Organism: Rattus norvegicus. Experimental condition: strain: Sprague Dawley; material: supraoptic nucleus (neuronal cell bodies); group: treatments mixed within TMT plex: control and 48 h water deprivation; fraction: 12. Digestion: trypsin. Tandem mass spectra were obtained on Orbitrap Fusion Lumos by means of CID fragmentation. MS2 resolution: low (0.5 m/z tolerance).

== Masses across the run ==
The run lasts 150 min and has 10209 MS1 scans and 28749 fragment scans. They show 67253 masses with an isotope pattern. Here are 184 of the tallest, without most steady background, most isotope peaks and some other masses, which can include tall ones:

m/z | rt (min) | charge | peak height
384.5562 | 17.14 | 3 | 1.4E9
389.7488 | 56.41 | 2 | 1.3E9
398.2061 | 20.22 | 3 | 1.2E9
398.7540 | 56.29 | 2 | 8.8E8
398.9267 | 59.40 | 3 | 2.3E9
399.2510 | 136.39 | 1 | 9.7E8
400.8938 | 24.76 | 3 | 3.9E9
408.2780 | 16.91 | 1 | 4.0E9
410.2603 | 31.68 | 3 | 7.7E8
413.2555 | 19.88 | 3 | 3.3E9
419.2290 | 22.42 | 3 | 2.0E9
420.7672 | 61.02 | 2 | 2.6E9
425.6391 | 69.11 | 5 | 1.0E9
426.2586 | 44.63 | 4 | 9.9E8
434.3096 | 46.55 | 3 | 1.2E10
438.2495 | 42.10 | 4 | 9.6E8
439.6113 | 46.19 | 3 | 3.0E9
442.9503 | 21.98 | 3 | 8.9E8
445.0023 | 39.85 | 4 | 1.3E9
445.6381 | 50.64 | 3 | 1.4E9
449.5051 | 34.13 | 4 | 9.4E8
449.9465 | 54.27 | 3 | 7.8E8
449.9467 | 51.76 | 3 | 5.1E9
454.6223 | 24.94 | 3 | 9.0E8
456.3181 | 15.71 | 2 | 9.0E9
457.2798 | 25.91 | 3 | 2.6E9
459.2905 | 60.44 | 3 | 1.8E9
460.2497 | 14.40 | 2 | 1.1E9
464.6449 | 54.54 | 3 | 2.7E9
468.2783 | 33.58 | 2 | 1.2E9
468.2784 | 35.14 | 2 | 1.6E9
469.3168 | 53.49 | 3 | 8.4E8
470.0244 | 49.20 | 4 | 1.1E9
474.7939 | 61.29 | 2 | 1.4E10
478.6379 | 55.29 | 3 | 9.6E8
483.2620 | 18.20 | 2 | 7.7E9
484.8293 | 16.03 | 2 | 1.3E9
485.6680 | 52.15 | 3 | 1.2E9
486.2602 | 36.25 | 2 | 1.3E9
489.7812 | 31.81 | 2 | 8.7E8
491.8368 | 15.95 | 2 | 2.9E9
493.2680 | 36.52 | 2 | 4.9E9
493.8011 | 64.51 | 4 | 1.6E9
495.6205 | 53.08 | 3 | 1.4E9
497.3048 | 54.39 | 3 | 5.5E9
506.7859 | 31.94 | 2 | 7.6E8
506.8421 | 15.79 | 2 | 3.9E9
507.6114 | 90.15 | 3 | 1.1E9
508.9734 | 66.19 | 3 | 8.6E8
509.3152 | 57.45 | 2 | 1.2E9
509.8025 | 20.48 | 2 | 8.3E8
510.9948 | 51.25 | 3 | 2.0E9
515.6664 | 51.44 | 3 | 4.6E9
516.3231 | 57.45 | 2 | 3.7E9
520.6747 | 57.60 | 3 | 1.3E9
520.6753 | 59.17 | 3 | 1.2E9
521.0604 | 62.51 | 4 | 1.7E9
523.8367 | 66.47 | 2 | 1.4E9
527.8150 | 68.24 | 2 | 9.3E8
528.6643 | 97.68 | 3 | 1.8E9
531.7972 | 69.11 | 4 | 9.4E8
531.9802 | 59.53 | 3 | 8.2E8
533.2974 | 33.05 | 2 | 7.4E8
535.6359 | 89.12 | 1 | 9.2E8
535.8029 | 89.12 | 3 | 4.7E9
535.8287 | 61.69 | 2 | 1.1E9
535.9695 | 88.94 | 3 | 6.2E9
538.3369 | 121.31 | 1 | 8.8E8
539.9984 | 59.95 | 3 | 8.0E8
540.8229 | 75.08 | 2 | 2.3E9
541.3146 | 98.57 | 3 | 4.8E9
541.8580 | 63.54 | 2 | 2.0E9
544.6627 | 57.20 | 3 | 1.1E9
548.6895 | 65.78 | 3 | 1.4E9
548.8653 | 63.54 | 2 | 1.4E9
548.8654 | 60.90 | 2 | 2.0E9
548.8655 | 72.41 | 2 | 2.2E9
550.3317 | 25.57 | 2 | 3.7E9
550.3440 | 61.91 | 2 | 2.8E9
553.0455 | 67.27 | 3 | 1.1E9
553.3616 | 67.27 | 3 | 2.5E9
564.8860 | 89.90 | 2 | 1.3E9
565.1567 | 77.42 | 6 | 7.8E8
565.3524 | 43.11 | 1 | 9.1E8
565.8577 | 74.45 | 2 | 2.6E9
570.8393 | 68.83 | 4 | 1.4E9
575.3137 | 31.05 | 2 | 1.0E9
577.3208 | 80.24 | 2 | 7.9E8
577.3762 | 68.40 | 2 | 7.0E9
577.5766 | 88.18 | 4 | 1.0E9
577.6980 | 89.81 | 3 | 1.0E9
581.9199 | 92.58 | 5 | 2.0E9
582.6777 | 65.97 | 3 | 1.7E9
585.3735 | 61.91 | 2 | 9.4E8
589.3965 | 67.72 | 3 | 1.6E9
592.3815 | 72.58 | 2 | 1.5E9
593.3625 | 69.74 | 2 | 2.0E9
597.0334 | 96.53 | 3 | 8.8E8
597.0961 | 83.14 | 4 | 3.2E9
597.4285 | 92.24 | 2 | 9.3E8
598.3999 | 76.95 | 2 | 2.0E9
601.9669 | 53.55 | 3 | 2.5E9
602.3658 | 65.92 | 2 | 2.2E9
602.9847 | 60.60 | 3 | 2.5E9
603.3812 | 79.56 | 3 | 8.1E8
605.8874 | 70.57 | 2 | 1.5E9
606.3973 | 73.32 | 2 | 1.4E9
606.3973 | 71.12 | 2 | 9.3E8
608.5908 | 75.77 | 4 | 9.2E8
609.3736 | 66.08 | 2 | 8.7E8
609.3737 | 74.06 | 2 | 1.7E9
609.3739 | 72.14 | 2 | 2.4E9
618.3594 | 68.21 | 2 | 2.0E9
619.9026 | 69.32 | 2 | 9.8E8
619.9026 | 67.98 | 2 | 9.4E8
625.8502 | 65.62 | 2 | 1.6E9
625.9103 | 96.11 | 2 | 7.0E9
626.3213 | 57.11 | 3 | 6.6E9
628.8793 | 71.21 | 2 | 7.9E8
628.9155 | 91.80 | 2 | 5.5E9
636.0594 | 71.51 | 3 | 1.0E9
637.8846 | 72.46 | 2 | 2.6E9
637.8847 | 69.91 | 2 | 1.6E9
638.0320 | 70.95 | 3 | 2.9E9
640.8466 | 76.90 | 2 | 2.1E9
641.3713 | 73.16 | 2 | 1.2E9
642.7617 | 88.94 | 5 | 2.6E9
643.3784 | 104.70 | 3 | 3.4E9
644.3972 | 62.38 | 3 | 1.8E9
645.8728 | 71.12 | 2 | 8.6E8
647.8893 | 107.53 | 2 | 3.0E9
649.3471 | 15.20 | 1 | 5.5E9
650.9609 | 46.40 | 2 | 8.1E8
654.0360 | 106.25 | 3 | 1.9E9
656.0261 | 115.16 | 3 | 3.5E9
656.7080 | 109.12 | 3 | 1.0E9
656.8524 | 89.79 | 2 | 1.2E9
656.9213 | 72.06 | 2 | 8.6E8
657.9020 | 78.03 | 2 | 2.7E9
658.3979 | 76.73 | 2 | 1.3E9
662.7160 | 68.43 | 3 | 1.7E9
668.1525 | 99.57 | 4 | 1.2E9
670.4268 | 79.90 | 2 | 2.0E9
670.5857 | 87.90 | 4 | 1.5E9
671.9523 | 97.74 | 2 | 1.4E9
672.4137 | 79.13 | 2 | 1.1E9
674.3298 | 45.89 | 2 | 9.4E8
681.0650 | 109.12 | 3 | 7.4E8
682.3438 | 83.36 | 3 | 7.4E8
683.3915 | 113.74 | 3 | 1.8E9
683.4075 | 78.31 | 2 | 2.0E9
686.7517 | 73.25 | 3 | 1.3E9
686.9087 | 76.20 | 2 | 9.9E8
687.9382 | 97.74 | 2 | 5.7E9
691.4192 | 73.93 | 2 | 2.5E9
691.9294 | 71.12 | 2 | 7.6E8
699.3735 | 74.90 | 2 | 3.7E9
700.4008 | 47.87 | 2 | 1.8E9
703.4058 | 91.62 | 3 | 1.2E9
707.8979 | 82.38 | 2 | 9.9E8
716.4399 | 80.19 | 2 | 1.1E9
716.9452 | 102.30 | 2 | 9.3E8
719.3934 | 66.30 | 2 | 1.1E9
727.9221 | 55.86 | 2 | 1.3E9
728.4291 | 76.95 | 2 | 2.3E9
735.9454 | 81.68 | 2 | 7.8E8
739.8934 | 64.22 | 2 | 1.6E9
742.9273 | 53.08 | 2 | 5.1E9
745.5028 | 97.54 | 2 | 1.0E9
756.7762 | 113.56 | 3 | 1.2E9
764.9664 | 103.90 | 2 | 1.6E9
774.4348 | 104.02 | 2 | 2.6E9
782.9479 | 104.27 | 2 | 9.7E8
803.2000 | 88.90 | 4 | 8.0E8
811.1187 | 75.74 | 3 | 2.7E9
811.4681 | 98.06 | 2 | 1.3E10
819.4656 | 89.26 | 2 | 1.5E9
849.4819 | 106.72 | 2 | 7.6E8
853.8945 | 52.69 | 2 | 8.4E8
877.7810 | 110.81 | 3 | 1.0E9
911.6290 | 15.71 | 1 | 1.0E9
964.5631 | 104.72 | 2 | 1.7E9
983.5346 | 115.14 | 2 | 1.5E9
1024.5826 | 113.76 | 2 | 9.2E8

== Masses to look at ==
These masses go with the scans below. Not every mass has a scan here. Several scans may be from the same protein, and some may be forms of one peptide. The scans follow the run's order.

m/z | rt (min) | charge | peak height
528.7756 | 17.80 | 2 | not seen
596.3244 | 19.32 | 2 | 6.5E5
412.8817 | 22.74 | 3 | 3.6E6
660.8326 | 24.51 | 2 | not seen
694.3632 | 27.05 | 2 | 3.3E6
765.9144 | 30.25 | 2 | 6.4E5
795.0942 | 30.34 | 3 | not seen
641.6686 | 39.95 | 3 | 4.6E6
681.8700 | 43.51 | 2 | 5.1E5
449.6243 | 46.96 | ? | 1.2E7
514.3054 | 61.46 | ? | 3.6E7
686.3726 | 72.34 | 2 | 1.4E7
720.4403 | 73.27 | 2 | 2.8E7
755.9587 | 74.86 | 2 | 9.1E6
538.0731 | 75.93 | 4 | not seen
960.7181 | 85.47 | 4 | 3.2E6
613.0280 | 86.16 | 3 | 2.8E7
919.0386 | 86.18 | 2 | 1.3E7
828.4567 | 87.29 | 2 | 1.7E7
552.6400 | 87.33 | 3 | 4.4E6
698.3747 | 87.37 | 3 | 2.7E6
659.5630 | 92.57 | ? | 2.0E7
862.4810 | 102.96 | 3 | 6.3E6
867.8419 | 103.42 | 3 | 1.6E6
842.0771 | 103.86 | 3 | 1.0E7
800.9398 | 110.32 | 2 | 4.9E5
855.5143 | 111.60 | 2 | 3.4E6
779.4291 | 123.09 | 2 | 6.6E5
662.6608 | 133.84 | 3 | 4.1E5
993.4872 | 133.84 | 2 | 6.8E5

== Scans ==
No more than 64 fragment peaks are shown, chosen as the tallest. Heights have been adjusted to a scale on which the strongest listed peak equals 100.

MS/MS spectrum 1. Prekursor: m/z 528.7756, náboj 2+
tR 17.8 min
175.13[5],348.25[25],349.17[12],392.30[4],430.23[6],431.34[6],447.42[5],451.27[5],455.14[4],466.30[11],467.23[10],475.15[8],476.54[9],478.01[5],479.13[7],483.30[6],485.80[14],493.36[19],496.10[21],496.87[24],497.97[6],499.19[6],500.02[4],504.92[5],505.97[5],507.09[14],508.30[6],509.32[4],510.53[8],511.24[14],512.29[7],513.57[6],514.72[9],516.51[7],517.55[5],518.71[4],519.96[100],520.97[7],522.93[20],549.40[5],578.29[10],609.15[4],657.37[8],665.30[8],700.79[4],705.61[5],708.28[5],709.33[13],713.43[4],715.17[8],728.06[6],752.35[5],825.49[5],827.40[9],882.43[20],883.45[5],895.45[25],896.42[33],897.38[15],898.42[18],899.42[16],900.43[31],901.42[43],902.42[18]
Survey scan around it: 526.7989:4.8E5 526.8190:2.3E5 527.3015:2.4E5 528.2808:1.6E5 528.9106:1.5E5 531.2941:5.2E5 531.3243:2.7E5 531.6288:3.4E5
Interpreted peaks: 175.13 is y1, 392.30 is b1, 451.27 is a2, 519.96 is precursor-H2O 2+, 578.29 is y5 or b3, 665.30 is y6, 825.49 is b5, 882.43 is b6, 883.45 is b6 iso1
Sequences that fit: {"(+304.21)-SSVC(+57.02)SGR": "good"}
Source protein: Tudor domain-containing protein 5 (Tdrd5, B4F7C4)

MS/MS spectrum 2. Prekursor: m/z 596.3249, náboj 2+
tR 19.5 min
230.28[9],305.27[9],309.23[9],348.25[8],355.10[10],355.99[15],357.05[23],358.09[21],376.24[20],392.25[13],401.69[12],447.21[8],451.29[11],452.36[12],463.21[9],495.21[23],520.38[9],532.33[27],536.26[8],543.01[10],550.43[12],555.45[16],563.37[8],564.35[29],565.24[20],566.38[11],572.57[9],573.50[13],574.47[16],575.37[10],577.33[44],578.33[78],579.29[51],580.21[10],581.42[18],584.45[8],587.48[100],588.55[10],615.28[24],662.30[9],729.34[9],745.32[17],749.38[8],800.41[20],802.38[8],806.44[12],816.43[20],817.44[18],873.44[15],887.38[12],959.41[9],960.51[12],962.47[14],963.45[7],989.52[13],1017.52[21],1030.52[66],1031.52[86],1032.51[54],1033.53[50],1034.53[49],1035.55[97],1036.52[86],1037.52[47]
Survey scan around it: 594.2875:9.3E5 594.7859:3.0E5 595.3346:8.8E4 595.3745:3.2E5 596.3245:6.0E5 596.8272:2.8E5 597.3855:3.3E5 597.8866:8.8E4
Interpreted peaks: 392.25 is b1, 447.21 is y5, 463.21 is b2, 577.33 is b3, 587.48 is precursor-H2O 2+, 615.28 is y7, 729.34 is y8, 745.32 is b5, 800.41 is y9, 802.38 is b6, 873.44 is b7, 1017.52 is b9
Sequences that fit: {"(+304.21)-SANPAGAGSR": "firm"}
Source protein: Cytoplasmic linker associated protein 1 (Clasp1, F1LNQ9)

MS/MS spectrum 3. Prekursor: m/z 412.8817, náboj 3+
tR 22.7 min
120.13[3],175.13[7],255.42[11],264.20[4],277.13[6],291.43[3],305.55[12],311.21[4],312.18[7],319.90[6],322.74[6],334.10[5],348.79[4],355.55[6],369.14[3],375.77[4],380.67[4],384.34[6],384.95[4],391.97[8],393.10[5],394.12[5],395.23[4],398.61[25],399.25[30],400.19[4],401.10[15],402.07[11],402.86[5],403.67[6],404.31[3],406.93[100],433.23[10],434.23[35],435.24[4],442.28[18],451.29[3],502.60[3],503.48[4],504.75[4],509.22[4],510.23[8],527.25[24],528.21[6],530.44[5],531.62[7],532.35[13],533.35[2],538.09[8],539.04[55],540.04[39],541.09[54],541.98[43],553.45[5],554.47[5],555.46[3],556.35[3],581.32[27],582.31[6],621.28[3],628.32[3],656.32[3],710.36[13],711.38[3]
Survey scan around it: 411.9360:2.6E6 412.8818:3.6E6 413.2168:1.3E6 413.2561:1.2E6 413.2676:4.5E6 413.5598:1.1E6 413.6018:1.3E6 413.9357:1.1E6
Interpreted peaks: 120.13 is imm F, 175.13 is y1, 264.20 is y4 2+, 312.18 is y2, 399.25 is y3, 400.19 is y3 iso1, 406.93 is precursor-H2O 3+, 434.23 is b1, 435.24 is b1 iso1, 527.25 is y4, 528.21 is y4 iso1, 581.32 is b2, 582.31 is b2 iso1, 656.32 is y5, 710.36 is b3, 711.38 is b3 iso1
Sequences that fit: {"(+304.21)-EFEQSHR": "firm"}
Source protein: GRIP and coiled-coil domain-containing protein 2 (Gcc2, D3ZZL9)

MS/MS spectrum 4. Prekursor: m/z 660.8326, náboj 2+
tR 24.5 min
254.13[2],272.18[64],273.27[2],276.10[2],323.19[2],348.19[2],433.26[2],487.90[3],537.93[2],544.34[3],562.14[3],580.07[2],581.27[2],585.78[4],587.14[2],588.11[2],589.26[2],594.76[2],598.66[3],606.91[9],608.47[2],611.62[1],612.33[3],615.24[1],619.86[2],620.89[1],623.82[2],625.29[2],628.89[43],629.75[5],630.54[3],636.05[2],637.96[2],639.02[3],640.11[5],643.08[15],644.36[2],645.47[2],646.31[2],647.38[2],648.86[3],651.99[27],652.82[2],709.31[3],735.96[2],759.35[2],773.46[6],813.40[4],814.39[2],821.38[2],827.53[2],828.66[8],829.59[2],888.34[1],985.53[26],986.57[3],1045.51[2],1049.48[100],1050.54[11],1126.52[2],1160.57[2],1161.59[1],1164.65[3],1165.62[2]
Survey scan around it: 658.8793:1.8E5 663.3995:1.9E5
Interpreted peaks: 272.18 is y2, 544.34 is b2-H2O, 612.33 is y5, 651.99 is precursor-H2O 2+, 709.31 is b3, 759.35 is y6, 1049.48 is b6, 1050.54 is b6 iso1
Sequences that fit: {"(+304.21)-QEM(+15.99)PQDPR": "fair"}
Source protein: a variant or close relative of Small glutamine-rich tetratricopeptide repeat-containing protein alpha (Sgta, O70593), if the peptide is right

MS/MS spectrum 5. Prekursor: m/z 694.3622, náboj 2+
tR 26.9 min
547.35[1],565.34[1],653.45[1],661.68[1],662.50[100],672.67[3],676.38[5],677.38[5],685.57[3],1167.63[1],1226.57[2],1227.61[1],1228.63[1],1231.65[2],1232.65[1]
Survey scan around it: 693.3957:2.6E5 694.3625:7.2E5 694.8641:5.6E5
Interpreted peaks: 685.57 is precursor-H2O 2+
Sequences that fit: {"(+304.21)-SM(+15.99)STTGSLQR": "tentative"}
Source protein: Cytoplasmic linker associated protein 1 (Clasp1, F1LNQ9), if the peptide is right

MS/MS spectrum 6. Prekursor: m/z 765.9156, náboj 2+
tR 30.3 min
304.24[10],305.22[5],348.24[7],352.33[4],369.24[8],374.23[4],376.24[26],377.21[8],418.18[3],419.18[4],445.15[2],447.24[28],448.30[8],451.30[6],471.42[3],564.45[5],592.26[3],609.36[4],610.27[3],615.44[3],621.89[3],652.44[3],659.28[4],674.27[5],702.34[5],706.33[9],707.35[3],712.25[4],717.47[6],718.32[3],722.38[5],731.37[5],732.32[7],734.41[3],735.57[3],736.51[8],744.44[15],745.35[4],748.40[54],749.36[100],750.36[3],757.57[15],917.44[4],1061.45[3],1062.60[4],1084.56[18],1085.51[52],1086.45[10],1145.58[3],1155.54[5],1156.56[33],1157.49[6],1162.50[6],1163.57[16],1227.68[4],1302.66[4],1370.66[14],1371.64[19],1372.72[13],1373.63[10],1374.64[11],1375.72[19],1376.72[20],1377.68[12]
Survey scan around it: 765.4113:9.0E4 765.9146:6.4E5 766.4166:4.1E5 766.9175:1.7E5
Interpreted peaks: 348.24 is a1, 352.33 is y3-NH3, 369.24 is y3, 376.24 is b1, 377.21 is b1 iso1, 419.18 is a2, 447.24 is b2, 448.30 is b2 iso1, 615.44 is b4, 674.27 is a5, 702.34 is b5, 1061.45 is b9, 1084.56 is y11, 1145.58 is b10-NH3, 1155.54 is y12, 1162.50 is b10
Sequences that fit: {"(+304.21)-AAPASSSNATPPR": "fair"}
Source protein: RCG42745 (rCG_42745, A6K191), if the peptide is right

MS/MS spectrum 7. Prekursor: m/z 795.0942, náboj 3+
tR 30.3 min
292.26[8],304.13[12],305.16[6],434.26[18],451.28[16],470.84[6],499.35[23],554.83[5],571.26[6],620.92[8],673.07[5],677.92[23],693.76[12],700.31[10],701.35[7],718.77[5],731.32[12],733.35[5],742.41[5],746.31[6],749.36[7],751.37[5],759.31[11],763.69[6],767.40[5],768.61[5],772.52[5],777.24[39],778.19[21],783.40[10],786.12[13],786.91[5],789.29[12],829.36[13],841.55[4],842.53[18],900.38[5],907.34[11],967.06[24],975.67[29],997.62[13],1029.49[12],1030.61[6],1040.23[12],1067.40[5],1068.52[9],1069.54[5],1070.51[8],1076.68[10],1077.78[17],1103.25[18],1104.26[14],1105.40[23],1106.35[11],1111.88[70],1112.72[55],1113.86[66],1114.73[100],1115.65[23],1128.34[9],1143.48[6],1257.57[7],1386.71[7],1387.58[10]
Interpreted peaks: 434.26 is b1, 451.28 is y1, 470.84 is y3 2+, 499.35 is y4 2+, 571.26 is b2, 620.92 is y6 2+ or b8-NH3 2+, 677.92 is y7 2+, 693.76 is b9 2+, 700.31 is b3, 733.35 is y8-H2O 2+, 789.29 is precursor-H2O 3+, 829.36 is b4, 842.53 is y10 2+, 900.38 is b5, 907.34 is y11 2+, 967.06 is b12 2+, 975.67 is y12 2+, 997.62 is y4, 1029.49 is b6, 1030.61 is b6 iso1, 1143.48 is b7, 1257.57 is b8, 1386.71 is b9
Sequences that fit: {"(+304.21)-EHEEAENNEGGK(+304.21)K(+304.21)": "firm"}
Source protein: Solute carrier family 12 member 5 (Slc12a5, Q63633)

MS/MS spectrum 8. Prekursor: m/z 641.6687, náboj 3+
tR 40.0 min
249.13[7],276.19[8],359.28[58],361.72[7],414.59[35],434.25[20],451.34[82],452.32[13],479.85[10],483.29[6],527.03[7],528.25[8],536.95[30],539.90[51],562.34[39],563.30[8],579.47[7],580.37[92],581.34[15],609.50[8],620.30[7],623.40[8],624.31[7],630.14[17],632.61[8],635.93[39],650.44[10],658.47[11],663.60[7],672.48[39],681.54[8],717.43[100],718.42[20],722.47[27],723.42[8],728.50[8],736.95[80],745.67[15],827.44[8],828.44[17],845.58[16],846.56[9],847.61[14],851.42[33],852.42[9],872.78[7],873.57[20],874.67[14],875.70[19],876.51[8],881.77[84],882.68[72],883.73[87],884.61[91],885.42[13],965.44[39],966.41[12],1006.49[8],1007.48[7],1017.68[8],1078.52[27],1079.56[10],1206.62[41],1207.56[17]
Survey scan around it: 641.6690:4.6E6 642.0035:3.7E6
Interpreted peaks: 359.28 is y3 2+, 361.72 is b3 2+, 434.25 is b1, 451.34 is y1, 452.32 is y1 iso1, 479.85 is y5 2+, 483.29 is b5 2+, 536.95 is y6 2+, 539.90 is b6 2+, 562.34 is b2, 580.37 is y2, 581.34 is y2 iso1, 635.93 is precursor-H2O 3+, 672.48 is b8 2+, 681.54 is y8 2+, 717.43 is y3, 718.42 is y3 iso1, 722.47 is b3, 723.42 is b3 iso1, 736.95 is b9 2+, 745.67 is y9 2+, 827.44 is y4-H2O, 828.44 is y4-NH3, 845.58 is y4, 846.56 is y4 iso1, 851.42 is b4, 852.42 is b4 iso1, 965.44 is b5, 966.41 is b5 iso1, 1078.52 is b6, 1079.56 is b6 iso1, 1206.62 is b7, 1207.56 is b7 iso1
Sequences that fit: {"(+304.21)-EQC(+57.02)ENLQHEK(+304.21)": "firm"}
Source protein: GRIP and coiled-coil domain-containing protein 2 (Gcc2, D3ZZL9)

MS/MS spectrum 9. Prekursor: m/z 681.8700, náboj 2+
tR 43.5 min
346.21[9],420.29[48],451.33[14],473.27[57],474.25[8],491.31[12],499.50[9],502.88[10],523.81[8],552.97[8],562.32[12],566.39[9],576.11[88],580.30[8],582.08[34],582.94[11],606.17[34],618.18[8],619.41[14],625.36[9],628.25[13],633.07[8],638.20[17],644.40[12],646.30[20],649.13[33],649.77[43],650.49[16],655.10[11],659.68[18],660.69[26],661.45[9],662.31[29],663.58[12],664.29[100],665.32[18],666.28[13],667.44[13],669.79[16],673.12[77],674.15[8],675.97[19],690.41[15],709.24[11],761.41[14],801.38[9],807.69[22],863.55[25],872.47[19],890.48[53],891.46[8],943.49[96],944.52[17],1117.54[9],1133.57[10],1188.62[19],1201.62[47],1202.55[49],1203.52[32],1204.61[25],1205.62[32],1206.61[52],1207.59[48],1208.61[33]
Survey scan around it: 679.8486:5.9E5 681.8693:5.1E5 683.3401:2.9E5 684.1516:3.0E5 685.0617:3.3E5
Interpreted peaks: 420.29 is b1, 473.27 is y5, 474.25 is y5 iso1, 491.31 is b2, 562.32 is b3, 662.31 is a4, 673.12 is precursor-H2O 2+, 690.41 is b4, 761.41 is b5, 801.38 is y8, 872.47 is y9, 890.48 is b6, 891.46 is b6 iso1, 943.49 is y10, 944.52 is y10 iso1, 1117.54 is b9, 1188.62 is b10
Sequences that fit: {"(+304.21)-DAAQAEGGLAR": "firm"}
Source protein: MMR_HSR1 domain containing protein RGD1359460, isoform CRA_a (Noa1, A6JCV1)

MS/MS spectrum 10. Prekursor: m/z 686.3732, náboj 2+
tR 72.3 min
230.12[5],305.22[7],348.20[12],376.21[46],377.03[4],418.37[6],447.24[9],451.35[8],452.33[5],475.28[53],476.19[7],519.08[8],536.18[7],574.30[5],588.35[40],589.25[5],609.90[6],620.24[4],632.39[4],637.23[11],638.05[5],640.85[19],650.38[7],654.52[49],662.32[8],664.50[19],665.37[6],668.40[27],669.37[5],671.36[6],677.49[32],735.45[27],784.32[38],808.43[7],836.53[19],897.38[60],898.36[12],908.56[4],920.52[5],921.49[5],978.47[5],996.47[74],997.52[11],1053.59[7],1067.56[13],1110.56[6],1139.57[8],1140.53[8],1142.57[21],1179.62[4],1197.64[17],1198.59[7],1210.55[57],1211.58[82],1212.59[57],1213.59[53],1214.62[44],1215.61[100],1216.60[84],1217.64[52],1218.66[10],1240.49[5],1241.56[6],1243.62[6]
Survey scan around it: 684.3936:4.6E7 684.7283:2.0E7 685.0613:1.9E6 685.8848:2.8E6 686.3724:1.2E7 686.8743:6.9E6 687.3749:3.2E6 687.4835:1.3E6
Interpreted peaks: 348.20 is a1, 376.21 is y4 or b1, 447.24 is a2, 475.28 is b2, 476.19 is b2 iso1, 519.08 is y5-NH3, 536.18 is y5, 588.35 is b3, 589.25 is b3 iso1, 620.24 is y6-NH3, 637.23 is y6, 638.05 is y6 iso1, 677.49 is precursor-H2O 2+, 735.45 is b4, 784.32 is y7, 836.53 is b5, 897.38 is y8, 898.36 is y8 iso1, 996.47 is y9, 997.52 is y9 iso1, 1053.59 is b7, 1110.56 is b8, 1179.62 is b9-H2O, 1197.64 is b9, 1198.59 is b9 iso1
Sequences that fit: {"(+304.21)-AVIFTC(+57.02)GGSR": "firm"}
Source protein: Relaxin-3 (Rln3, Q8BFS3)

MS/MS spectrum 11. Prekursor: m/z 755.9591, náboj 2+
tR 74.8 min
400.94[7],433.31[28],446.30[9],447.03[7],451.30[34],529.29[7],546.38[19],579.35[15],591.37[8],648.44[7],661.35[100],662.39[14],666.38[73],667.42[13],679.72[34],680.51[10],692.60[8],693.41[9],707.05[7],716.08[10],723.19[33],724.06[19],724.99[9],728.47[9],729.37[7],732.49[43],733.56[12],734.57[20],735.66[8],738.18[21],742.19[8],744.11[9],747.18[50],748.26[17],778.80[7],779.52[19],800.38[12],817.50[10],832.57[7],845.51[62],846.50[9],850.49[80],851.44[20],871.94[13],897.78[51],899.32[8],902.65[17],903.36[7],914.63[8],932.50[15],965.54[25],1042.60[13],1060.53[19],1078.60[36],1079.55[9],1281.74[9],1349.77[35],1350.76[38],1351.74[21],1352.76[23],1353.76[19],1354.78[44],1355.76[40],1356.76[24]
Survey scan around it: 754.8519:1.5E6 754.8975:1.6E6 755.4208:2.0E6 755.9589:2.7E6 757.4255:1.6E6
Interpreted peaks: 433.31 is b1 or y1-H2O, 451.30 is y1, 529.29 is b2-NH3, 546.38 is b2, 579.35 is y2, 648.44 is y3-H2O, 661.35 is b3, 662.39 is b3 iso1, 666.38 is y3, 667.42 is y3 iso1, 732.49 is b4, 733.56 is b4 iso1, 747.18 is precursor-H2O 2+, 779.52 is y4, 817.50 is a5, 832.57 is y5-H2O, 845.51 is b5, 846.50 is b5 iso1, 850.49 is y5, 851.44 is y5 iso1, 932.50 is b6, 965.54 is y6, 1042.60 is b7-H2O, 1060.53 is b7, 1078.60 is y7, 1079.55 is y7 iso1
Sequences that fit: {"(+304.21)-QLDAISQK(+304.21)": "firm"}
Source protein: Brefeldin A-inhibited guanine nucleotide-exchange protein 1 (Arfgef1, D4A631)

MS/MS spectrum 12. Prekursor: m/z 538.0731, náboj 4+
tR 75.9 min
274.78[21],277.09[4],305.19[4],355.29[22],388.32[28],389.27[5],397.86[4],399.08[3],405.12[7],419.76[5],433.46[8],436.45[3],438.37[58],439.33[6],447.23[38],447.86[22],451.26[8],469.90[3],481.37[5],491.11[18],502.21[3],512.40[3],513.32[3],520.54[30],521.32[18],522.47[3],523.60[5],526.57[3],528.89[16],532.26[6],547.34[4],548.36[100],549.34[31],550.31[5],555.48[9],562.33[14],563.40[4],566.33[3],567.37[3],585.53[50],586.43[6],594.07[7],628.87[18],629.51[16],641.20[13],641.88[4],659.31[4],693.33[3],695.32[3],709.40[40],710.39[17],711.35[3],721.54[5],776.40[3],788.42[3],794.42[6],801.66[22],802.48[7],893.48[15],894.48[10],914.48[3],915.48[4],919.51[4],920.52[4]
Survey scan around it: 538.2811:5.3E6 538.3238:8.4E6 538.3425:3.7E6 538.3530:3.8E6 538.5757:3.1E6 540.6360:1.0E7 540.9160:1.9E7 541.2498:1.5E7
Interpreted peaks: 274.78 is y2 2+, 438.37 is b6-H2O 2+, 447.23 is b6 2+, 451.26 is y1, 491.11 is y3 2+, 520.54 is b7 2+, 548.36 is y2, 549.34 is y2 iso1, 555.48 is y4 2+, 585.53 is b8 2+, 628.87 is y5 2+, 693.33 is b4, 794.42 is b5, 801.66 is b9 2+, 893.48 is b6, 894.48 is b6 iso1
Sequences that fit: {"(+304.21)-TGTETVFEK(+304.21)PK(+304.21)": "firm"}
Source protein: Musculoskeletal embryonic nuclear protein 1 (Mustn1, Q80XX4)

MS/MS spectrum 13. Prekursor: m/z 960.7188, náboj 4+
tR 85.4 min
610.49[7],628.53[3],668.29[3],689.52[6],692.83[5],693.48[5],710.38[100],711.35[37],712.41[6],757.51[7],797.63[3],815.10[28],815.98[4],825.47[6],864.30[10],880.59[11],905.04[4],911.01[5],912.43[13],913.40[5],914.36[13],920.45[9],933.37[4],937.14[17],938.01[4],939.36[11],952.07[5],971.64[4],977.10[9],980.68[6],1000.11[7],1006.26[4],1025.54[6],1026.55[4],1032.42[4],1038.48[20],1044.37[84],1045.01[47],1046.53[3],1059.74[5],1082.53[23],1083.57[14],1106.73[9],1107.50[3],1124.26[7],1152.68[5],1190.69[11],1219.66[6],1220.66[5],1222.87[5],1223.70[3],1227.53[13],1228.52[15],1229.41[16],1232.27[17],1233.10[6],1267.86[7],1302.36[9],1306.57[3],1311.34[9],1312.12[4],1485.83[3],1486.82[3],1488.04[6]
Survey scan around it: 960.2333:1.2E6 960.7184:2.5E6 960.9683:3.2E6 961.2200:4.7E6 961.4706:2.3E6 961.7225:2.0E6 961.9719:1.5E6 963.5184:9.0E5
Interpreted peaks: 710.38 is y6, 711.35 is y6 iso1, 797.63 is y15 2+, 815.10 is b9 2+, 825.47 is y7, 880.59 is b10 2+, 912.43 is y8 or y17 2+, 920.45 is b20 3+, 937.14 is b11 2+, 939.36 is b21 3+, 977.10 is b22 3+, 1025.54 is y9, 1026.55 is y9 iso1, 1044.37 is b24 3+, 1082.53 is y10, 1083.57 is y10 iso1, 1106.73 is y21 2+, 1124.26 is b15 2+, 1228.52 is y23 2+, 1232.27 is b17 2+, 1302.36 is b19-H2O 2+, 1306.57 is y12, 1311.34 is b19 2+
Sequences that fit: {"(+304.21)-STSENK(+304.21)EEDMLSGTETDASHGLSDPNLNPR": "firm"}
Source protein: Leucine rich repeat containing 47 (Lrrc47, F1LT49)

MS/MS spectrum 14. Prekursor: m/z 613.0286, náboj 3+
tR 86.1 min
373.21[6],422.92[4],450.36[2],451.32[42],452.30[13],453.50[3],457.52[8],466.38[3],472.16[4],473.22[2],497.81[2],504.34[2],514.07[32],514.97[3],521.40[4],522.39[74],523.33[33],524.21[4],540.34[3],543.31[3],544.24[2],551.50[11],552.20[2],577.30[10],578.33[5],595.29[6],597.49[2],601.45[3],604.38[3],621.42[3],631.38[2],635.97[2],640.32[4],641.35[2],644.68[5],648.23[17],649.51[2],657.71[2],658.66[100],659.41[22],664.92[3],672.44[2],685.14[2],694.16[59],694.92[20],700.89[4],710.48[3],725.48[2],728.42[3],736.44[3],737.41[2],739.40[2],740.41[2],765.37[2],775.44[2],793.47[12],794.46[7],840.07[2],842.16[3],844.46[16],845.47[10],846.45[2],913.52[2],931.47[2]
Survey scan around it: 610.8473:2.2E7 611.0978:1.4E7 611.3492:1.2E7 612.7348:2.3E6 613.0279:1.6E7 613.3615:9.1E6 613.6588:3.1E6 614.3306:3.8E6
Interpreted peaks: 451.32 is y1, 452.30 is y1 iso1, 457.52 is b7-H2O 2+, 504.34 is y2-H2O, 514.07 is b8-H2O 2+, 522.39 is y2, 523.33 is y2 iso1, 551.50 is b9 2+, 577.30 is b3, 578.33 is b3 iso1, 604.38 is y3-NH3, 621.42 is y3, 658.66 is b11 2+, 694.16 is b12 2+, 736.44 is y4, 793.47 is y5, 794.46 is y5 iso1, 844.46 is b6, 845.47 is b6 iso1, 931.47 is b7
Sequences that fit: {"(+304.21)-SANPGISIGDVAK(+304.21)": "firm"}
Source protein: High mobility group box 3 like 1 (Hmgb3, A0A0G2JVF5)

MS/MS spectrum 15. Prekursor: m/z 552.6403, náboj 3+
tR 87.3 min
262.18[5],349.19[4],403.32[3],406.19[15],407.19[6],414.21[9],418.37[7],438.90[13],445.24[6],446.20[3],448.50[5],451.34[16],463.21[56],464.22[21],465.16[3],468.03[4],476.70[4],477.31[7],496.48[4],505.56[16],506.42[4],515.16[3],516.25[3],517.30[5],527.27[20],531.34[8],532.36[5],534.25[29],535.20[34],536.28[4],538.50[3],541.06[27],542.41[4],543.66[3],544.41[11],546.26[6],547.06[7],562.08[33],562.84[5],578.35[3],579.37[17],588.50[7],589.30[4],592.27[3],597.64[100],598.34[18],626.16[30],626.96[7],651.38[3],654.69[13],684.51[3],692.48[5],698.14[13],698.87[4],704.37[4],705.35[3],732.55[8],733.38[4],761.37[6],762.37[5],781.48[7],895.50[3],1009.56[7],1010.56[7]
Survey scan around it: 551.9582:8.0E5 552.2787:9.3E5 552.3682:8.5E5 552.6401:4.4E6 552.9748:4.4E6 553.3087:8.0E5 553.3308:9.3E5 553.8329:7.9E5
Interpreted peaks: 262.18 is y2, 349.19 is y3, 406.19 is y4, 418.37 is b1, 445.24 is y5-H2O, 463.21 is y5, 464.22 is y5 iso1, 505.56 is b8 2+, 516.25 is y6-H2O, 531.34 is b2, 534.25 is y6, 535.20 is y12 2+, 562.08 is b9 2+, 597.64 is b10 2+, 626.16 is b11 2+, 654.69 is b12 2+, 698.14 is b13 2+, 704.37 is y8, 732.55 is b14-H2O 2+ or b5, 761.37 is y9, 895.50 is b6, 1009.56 is b8
Sequences that fit: {"(+304.21)-LLGSGYGGLAGGSSR": "firm"}
Source protein: Cytoplasmic linker associated protein 1 (Clasp1, F1LNQ9)

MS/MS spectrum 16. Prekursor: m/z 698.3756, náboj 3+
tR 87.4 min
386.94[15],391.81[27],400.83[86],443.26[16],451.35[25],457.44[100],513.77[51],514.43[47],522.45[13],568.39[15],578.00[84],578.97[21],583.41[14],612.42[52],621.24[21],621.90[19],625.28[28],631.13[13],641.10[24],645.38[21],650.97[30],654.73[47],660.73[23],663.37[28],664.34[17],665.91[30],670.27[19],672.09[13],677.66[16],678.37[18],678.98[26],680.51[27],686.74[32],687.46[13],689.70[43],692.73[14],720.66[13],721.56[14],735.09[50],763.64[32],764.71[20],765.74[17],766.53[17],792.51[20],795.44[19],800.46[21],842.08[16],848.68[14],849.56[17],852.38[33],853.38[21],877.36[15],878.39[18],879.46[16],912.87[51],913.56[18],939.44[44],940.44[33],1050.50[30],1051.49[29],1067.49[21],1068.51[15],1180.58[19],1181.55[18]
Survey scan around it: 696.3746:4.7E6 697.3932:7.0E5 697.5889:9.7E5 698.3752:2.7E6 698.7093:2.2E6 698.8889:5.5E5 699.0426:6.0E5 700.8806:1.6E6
Interpreted peaks: 400.83 is b5 2+, 457.44 is b6 2+, 513.77 is b7 2+, 568.39 is y5, 578.00 is b8 2+, 612.42 is b9-H2O 2+, 621.24 is b9 2+, 625.28 is y6, 645.38 is b4-H2O, 654.73 is b17 3+, 663.37 is b4, 678.37 is b11 2+, 735.09 is b12 2+, 763.64 is b13 2+, 795.44 is y8, 800.46 is b5, 848.68 is b15 2+, 852.38 is y9, 853.38 is y9 iso1, 912.87 is b16 2+, 913.56 is b6, 939.44 is y10, 940.44 is y10 iso1, 1067.49 is y11, 1068.51 is y11 iso1, 1180.58 is y12, 1181.55 is y12 iso1
Sequences that fit: {"(+304.21)-DGVSHLIQSGGLGGLQHN": "firm"}
Source protein: Solute carrier family 12 member 5 (Slc12a5, Q63633)

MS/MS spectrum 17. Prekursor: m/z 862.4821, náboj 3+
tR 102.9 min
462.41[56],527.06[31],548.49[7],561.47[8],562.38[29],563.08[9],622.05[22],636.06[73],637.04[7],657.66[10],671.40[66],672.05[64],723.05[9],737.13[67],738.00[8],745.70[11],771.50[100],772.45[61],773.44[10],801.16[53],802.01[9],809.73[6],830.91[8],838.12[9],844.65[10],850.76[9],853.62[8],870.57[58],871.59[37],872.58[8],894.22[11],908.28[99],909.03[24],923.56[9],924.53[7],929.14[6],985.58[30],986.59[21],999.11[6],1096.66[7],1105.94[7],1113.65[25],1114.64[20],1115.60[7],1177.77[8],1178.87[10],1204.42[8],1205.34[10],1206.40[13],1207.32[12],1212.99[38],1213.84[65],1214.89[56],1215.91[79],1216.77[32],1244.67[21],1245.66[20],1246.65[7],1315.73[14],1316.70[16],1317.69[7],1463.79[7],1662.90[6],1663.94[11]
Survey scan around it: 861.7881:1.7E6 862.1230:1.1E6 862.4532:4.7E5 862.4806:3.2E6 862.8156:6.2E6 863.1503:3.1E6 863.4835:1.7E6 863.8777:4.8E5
Interpreted peaks: 462.41 is b3 2+, 527.06 is b4 2+, 548.49 is y10-H2O 2+, 561.47 is y5, 562.38 is b5 2+, 636.06 is b6 2+, 671.40 is b7 2+, 723.05 is y13-H2O 2+, 737.13 is b8 2+, 771.50 is y7, 772.45 is y7 iso1, 801.16 is b9 2+, 853.62 is y8-NH3, 870.57 is y8, 871.59 is y8 iso1, 908.28 is b11 2+, 923.56 is b3, 985.58 is y9, 986.59 is y9 iso1, 1105.94 is y17 2+, 1113.65 is y10, 1114.64 is y10 iso1, 1206.40 is b17 2+, 1244.67 is y11, 1245.66 is y11 iso1, 1315.73 is y12, 1662.90 is y15
Sequences that fit: {"(+304.21)-AK(+304.21)DEAFAMQDVPLSSIVR": "firm"}
Source protein: Large ribosomal subunit protein uL11m (Mrpl11, Q5XIE3)

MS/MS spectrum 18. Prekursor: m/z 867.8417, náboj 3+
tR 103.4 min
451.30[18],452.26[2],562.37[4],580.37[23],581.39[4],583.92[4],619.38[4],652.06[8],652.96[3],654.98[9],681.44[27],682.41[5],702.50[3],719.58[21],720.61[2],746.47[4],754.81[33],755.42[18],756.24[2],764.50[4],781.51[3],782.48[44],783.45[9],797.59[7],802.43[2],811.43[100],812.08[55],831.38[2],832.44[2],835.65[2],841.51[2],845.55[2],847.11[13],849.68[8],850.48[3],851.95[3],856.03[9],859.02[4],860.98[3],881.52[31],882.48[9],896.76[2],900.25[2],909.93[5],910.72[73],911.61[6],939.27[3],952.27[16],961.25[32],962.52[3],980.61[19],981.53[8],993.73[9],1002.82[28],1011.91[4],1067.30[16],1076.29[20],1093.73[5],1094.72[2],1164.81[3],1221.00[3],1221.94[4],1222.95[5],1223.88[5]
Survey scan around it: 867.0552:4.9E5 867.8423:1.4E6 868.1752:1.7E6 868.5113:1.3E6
Interpreted peaks: 451.30 is y1, 452.26 is y1 iso1, 562.37 is y2-H2O, 580.37 is y2, 581.39 is y2 iso1, 583.92 is b5 2+, 619.38 is b6 2+, 654.98 is b7 2+, 681.44 is y3, 682.41 is y3 iso1, 719.58 is b8 2+, 754.81 is b9 2+, 764.50 is y4-H2O, 782.48 is y4, 783.45 is y4 iso1, 811.43 is y13 2+ or b10 2+, 860.98 is b11 2+, 881.52 is y5, 882.48 is y5 iso1, 910.72 is b12 2+, 952.27 is b13-H2O 2+, 961.25 is b13 2+, 980.61 is y6 or b3, 1002.82 is b14-H2O 2+, 1067.30 is b15-H2O 2+, 1076.29 is b15 2+, 1093.73 is y7, 1094.72 is y7 iso1, 1164.81 is y8
Sequences that fit: {"(+304.21)-K(+304.21)GWGEAAEALVVTTEK(+304.21)": "firm"}
Source protein: Sidekick cell adhesion molecule 2 (Sdk2, A0A0G2K999)

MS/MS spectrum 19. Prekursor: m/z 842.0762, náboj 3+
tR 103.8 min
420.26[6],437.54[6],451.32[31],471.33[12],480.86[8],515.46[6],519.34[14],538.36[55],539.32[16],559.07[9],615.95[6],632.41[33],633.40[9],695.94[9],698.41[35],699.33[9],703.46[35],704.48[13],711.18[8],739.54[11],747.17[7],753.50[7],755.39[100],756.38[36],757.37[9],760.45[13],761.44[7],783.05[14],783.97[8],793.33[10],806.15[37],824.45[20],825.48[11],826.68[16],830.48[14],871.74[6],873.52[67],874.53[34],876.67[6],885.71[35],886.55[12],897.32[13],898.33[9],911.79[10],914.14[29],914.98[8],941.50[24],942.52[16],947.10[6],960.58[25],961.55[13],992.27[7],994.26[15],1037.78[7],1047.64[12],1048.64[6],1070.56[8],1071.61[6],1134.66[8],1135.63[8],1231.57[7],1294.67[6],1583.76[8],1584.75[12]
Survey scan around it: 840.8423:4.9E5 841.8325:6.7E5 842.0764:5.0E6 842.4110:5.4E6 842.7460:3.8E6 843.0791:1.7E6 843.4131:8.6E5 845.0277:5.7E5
Interpreted peaks: 420.26 is b1, 451.32 is y1, 471.33 is y5 2+, 480.86 is b7 2+, 515.46 is b8-H2O 2+, 519.34 is b2, 538.36 is y2, 539.32 is y2 iso1, 559.07 is b9-H2O 2+, 615.95 is y7 2+, 632.41 is b3, 633.40 is b3 iso1, 695.94 is y8 2+, 698.41 is y3, 699.33 is y3 iso1, 703.46 is b4, 704.48 is b4 iso1, 739.54 is y9 2+, 755.39 is y4, 756.38 is y4 iso1, 760.45 is b5, 761.44 is b5 iso1, 783.05 is y10 2+, 826.68 is y11 2+, 873.52 is b6, 874.53 is b6 iso1, 876.67 is b13-H2O 2+, 885.71 is b13 2+, 911.79 is y13 2+, 914.14 is b14 2+, 941.50 is y5, 947.10 is y14 2+, 960.58 is b7, 961.55 is b7 iso1, 994.26 is b15 2+, 1047.64 is b8, 1048.64 is b8 iso1, 1070.56 is y6, 1071.61 is y6 iso1, 1134.66 is b9, 1294.67 is b10, 1583.76 is b12
Sequences that fit: {"(+304.21)-DVLAGLSSSC(+57.02)C(+57.02)EWGC(+57.02)SK(+304.21)": "firm"}
Source protein: Relaxin-3 (Rln3, Q8BFS3)

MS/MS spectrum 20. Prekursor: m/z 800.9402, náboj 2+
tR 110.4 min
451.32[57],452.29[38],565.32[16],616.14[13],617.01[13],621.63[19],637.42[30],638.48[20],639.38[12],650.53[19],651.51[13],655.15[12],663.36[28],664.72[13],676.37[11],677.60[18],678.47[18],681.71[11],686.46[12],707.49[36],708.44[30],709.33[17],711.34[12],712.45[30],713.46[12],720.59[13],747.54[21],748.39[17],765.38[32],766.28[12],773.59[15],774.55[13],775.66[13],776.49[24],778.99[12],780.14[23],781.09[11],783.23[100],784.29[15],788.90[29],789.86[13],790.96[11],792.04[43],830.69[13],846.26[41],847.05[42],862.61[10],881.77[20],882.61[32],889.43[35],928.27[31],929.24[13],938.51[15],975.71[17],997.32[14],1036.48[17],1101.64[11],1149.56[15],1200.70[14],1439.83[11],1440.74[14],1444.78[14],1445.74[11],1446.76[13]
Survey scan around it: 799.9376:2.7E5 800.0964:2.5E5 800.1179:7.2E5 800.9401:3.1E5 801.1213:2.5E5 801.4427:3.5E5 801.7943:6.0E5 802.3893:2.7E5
Interpreted peaks: 565.32 is b2, 663.36 is y5, 712.45 is b3, 713.46 is b3 iso1, 792.04 is precursor-H2O 2+, 889.43 is y7, 938.51 is b5, 1036.48 is y8, 1101.64 is b6, 1149.56 is y9, 1200.70 is b7
Sequences that fit: {"(+304.21)-FLFPEYVPER": "firm"}
Source protein: MMR_HSR1 domain containing protein RGD1359460, isoform CRA_a (Noa1, A6JCV1)

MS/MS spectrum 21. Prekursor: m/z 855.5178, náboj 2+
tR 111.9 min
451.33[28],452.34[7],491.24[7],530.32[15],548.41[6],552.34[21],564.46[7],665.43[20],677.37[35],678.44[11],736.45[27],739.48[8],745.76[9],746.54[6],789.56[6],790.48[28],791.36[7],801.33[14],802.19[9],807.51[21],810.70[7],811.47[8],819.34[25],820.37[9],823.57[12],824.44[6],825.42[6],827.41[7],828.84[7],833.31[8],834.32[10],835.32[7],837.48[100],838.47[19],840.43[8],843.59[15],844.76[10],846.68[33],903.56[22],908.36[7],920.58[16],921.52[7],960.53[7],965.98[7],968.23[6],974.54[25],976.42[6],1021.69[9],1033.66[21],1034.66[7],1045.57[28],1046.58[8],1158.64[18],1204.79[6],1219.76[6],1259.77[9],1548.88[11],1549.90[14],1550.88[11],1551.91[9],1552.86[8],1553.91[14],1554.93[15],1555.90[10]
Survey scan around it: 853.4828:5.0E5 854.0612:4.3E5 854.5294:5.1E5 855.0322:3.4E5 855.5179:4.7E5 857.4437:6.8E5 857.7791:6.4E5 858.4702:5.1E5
Interpreted peaks: 451.33 is y1, 452.34 is y1 iso1, 491.24 is b2, 552.34 is y2, 665.43 is y3, 677.37 is b4, 678.44 is b4 iso1, 736.45 is y4, 789.56 is y5-H2O, 790.48 is b5 or y5-NH3, 807.51 is y5, 846.68 is precursor-H2O 2+, 903.56 is b6 or y6-NH3, 920.58 is y6, 921.52 is y6 iso1, 974.54 is b7, 1033.66 is y7, 1034.66 is y7 iso1, 1045.57 is b8, 1046.58 is b8 iso1, 1158.64 is b9, 1219.76 is y9, 1259.77 is b10
Sequences that fit: {"(+304.21)-GEADILAALTK(+304.21)": "firm"}
Source protein: Tripartite motif-containing protein 26 (Trim26, P62603)

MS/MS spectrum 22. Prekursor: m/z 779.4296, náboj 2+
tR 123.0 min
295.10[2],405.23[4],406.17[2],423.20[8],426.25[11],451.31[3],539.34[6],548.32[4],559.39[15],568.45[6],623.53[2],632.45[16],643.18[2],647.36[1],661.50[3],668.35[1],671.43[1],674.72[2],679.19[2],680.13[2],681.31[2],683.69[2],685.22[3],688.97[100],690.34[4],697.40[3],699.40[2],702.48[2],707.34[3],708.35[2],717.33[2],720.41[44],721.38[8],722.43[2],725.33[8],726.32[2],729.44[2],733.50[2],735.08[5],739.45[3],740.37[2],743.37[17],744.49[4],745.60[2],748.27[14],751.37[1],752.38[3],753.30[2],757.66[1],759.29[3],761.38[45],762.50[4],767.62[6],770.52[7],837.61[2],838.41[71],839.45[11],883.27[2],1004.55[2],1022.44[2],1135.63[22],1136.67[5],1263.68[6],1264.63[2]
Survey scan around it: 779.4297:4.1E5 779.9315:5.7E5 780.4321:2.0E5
Interpreted peaks: 451.31 is y1, 707.34 is y3-NH3, 708.35 is y3-NH3 iso1, 720.41 is b4, 721.38 is b4 iso1, 770.52 is precursor-H2O 2+, 838.41 is y4, 839.45 is y4 iso1
Sequences that fit: {"(+304.21)-ANTENWSK(+304.21)": "tentative"}
Source protein: Sacsin (Sacs, D4A1D3), if the peptide is right

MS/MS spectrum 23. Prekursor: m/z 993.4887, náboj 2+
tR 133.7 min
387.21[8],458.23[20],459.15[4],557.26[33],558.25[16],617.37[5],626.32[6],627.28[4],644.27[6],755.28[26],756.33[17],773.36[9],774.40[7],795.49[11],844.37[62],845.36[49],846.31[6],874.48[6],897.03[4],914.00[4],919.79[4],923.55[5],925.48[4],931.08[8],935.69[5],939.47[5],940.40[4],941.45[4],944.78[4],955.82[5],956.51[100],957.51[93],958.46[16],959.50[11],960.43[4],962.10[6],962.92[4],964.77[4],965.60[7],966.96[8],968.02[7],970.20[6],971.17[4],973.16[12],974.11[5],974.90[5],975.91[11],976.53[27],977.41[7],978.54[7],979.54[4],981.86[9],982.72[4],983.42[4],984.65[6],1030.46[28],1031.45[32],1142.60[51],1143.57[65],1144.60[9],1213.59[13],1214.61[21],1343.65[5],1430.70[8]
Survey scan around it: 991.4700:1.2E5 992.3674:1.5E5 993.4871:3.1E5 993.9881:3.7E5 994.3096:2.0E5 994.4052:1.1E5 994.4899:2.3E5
Interpreted peaks: 387.21 is b4, 458.23 is b5, 459.15 is b5 iso1, 557.26 is b6, 558.25 is b6 iso1, 617.37 is y5, 626.32 is b7-H2O, 644.27 is b7, 755.28 is b8-H2O, 773.36 is b8, 844.37 is b9, 939.47 is y8-NH3, 956.51 is y8, 984.65 is precursor-H2O 2+, 1030.46 is b10, 1142.60 is y9, 1213.59 is y10
Sequences that fit: {"(+42.01)-AAAMAVSEAWPELELAER": "good"}
Source protein: Leucine rich repeat containing 47 (Lrrc47, F1LT49)

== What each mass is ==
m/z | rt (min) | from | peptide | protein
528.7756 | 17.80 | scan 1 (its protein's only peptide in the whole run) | (+304.21)-SSVC(+57.02)SGR | Tdrd5 (rests on one peptide)
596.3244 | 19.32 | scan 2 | (+304.21)-SANPAGAGSR | Clasp1
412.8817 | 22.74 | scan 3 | (+304.21)-EFEQSHR | Gcc2
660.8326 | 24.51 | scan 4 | (+304.21)-QEM(+15.99)PQDPR (uncertain) | a variant or close relative of Sgta, if the peptide is right
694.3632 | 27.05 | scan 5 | (+304.21)-SM(+15.99)STTGSLQR (uncertain) | Clasp1, if the peptide is right
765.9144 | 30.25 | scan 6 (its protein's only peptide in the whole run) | (+304.21)-AAPASSSNATPPR (uncertain) | RCG42745 (A6K191), if the peptide is right (rests on one peptide)
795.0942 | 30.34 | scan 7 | (+304.21)-EHEEAENNEGGK(+304.21)K(+304.21) | Slc12a5
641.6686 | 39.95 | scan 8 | (+304.21)-EQC(+57.02)ENLQHEK(+304.21) | Gcc2
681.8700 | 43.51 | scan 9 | (+304.21)-DAAQAEGGLAR | Noa1
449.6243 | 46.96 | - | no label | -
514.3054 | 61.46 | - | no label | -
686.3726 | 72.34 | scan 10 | (+304.21)-AVIFTC(+57.02)GGSR | Rln3
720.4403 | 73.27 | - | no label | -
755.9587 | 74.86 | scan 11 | (+304.21)-QLDAISQK(+304.21) | Arfgef1
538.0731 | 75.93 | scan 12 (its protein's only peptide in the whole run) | (+304.21)-TGTETVFEK(+304.21)PK(+304.21) | Mustn1 (rests on one peptide)
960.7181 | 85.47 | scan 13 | (+304.21)-STSENK(+304.21)EEDMLSGTETDASHGLSDPNLNPR | Lrrc47
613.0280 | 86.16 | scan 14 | (+304.21)-SANPGISIGDVAK(+304.21) | Hmgb3
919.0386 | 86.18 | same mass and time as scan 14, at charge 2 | (+304.21)-SANPGISIGDVAK(+304.21) | Hmgb3
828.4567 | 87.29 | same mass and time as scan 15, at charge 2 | (+304.21)-LLGSGYGGLAGGSSR | Clasp1
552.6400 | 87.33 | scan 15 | (+304.21)-LLGSGYGGLAGGSSR | Clasp1
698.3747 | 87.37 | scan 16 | (+304.21)-DGVSHLIQSGGLGGLQHN | Slc12a5
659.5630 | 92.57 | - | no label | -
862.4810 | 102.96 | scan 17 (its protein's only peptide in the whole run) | (+304.21)-AK(+304.21)DEAFAMQDVPLSSIVR | Mrpl11 (rests on one peptide)
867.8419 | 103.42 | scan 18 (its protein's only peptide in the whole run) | (+304.21)-K(+304.21)GWGEAAEALVVTTEK(+304.21) | Sdk2 (rests on one peptide)
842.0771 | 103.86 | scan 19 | (+304.21)-DVLAGLSSSC(+57.02)C(+57.02)EWGC(+57.02)SK(+304.21) | Rln3
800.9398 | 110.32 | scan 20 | (+304.21)-FLFPEYVPER | Noa1
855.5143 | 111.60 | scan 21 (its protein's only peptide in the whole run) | (+304.21)-GEADILAALTK(+304.21) | Trim26 (rests on one peptide)
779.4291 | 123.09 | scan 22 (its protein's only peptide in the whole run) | (+304.21)-ANTENWSK(+304.21) (uncertain) | Sacs, if the peptide is right (rests on one peptide)
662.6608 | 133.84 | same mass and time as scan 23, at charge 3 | (+42.01)-AAAMAVSEAWPELELAER | Lrrc47
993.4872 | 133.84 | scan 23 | (+42.01)-AAAMAVSEAWPELELAER | Lrrc47

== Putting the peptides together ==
- Scans 2 and 15: 2 peptides of Cytoplasmic linker associated protein 1 (Clasp1, F1LNQ9). These scans cover residues 685-694 and 701-715 of its 1578 residues. Scan 5 may belong here too.
- Scans 3 and 8: 2 peptides of GRIP and coiled-coil domain-containing protein 2 (Gcc2, D3ZZL9). These scans cover residues 118-124 and 459-468 of its 1679 residues.
- Scans 7 and 16: 2 peptides of Solute carrier family 12 member 5 (Slc12a5, Q63633). These scans cover residues 100-112 and 775-792 of its 1139 residues.
- Scans 9 and 20: 2 peptides of MMR_HSR1 domain containing protein RGD1359460, isoform CRA_a (Noa1, A6JCV1). These scans cover residues 71-80 and 167-177 of its 694 residues.
- Scans 10 and 19: 2 peptides of Relaxin-3 (Rln3, Q8BFS3). These scans cover residues 40-49 and 117-133 of its 140 residues.
- Scans 13 and 23: 2 peptides of Leucine rich repeat containing 47 (Lrrc47, F1LT49). These scans cover residues 23-40 and 528-557 of its 601 residues.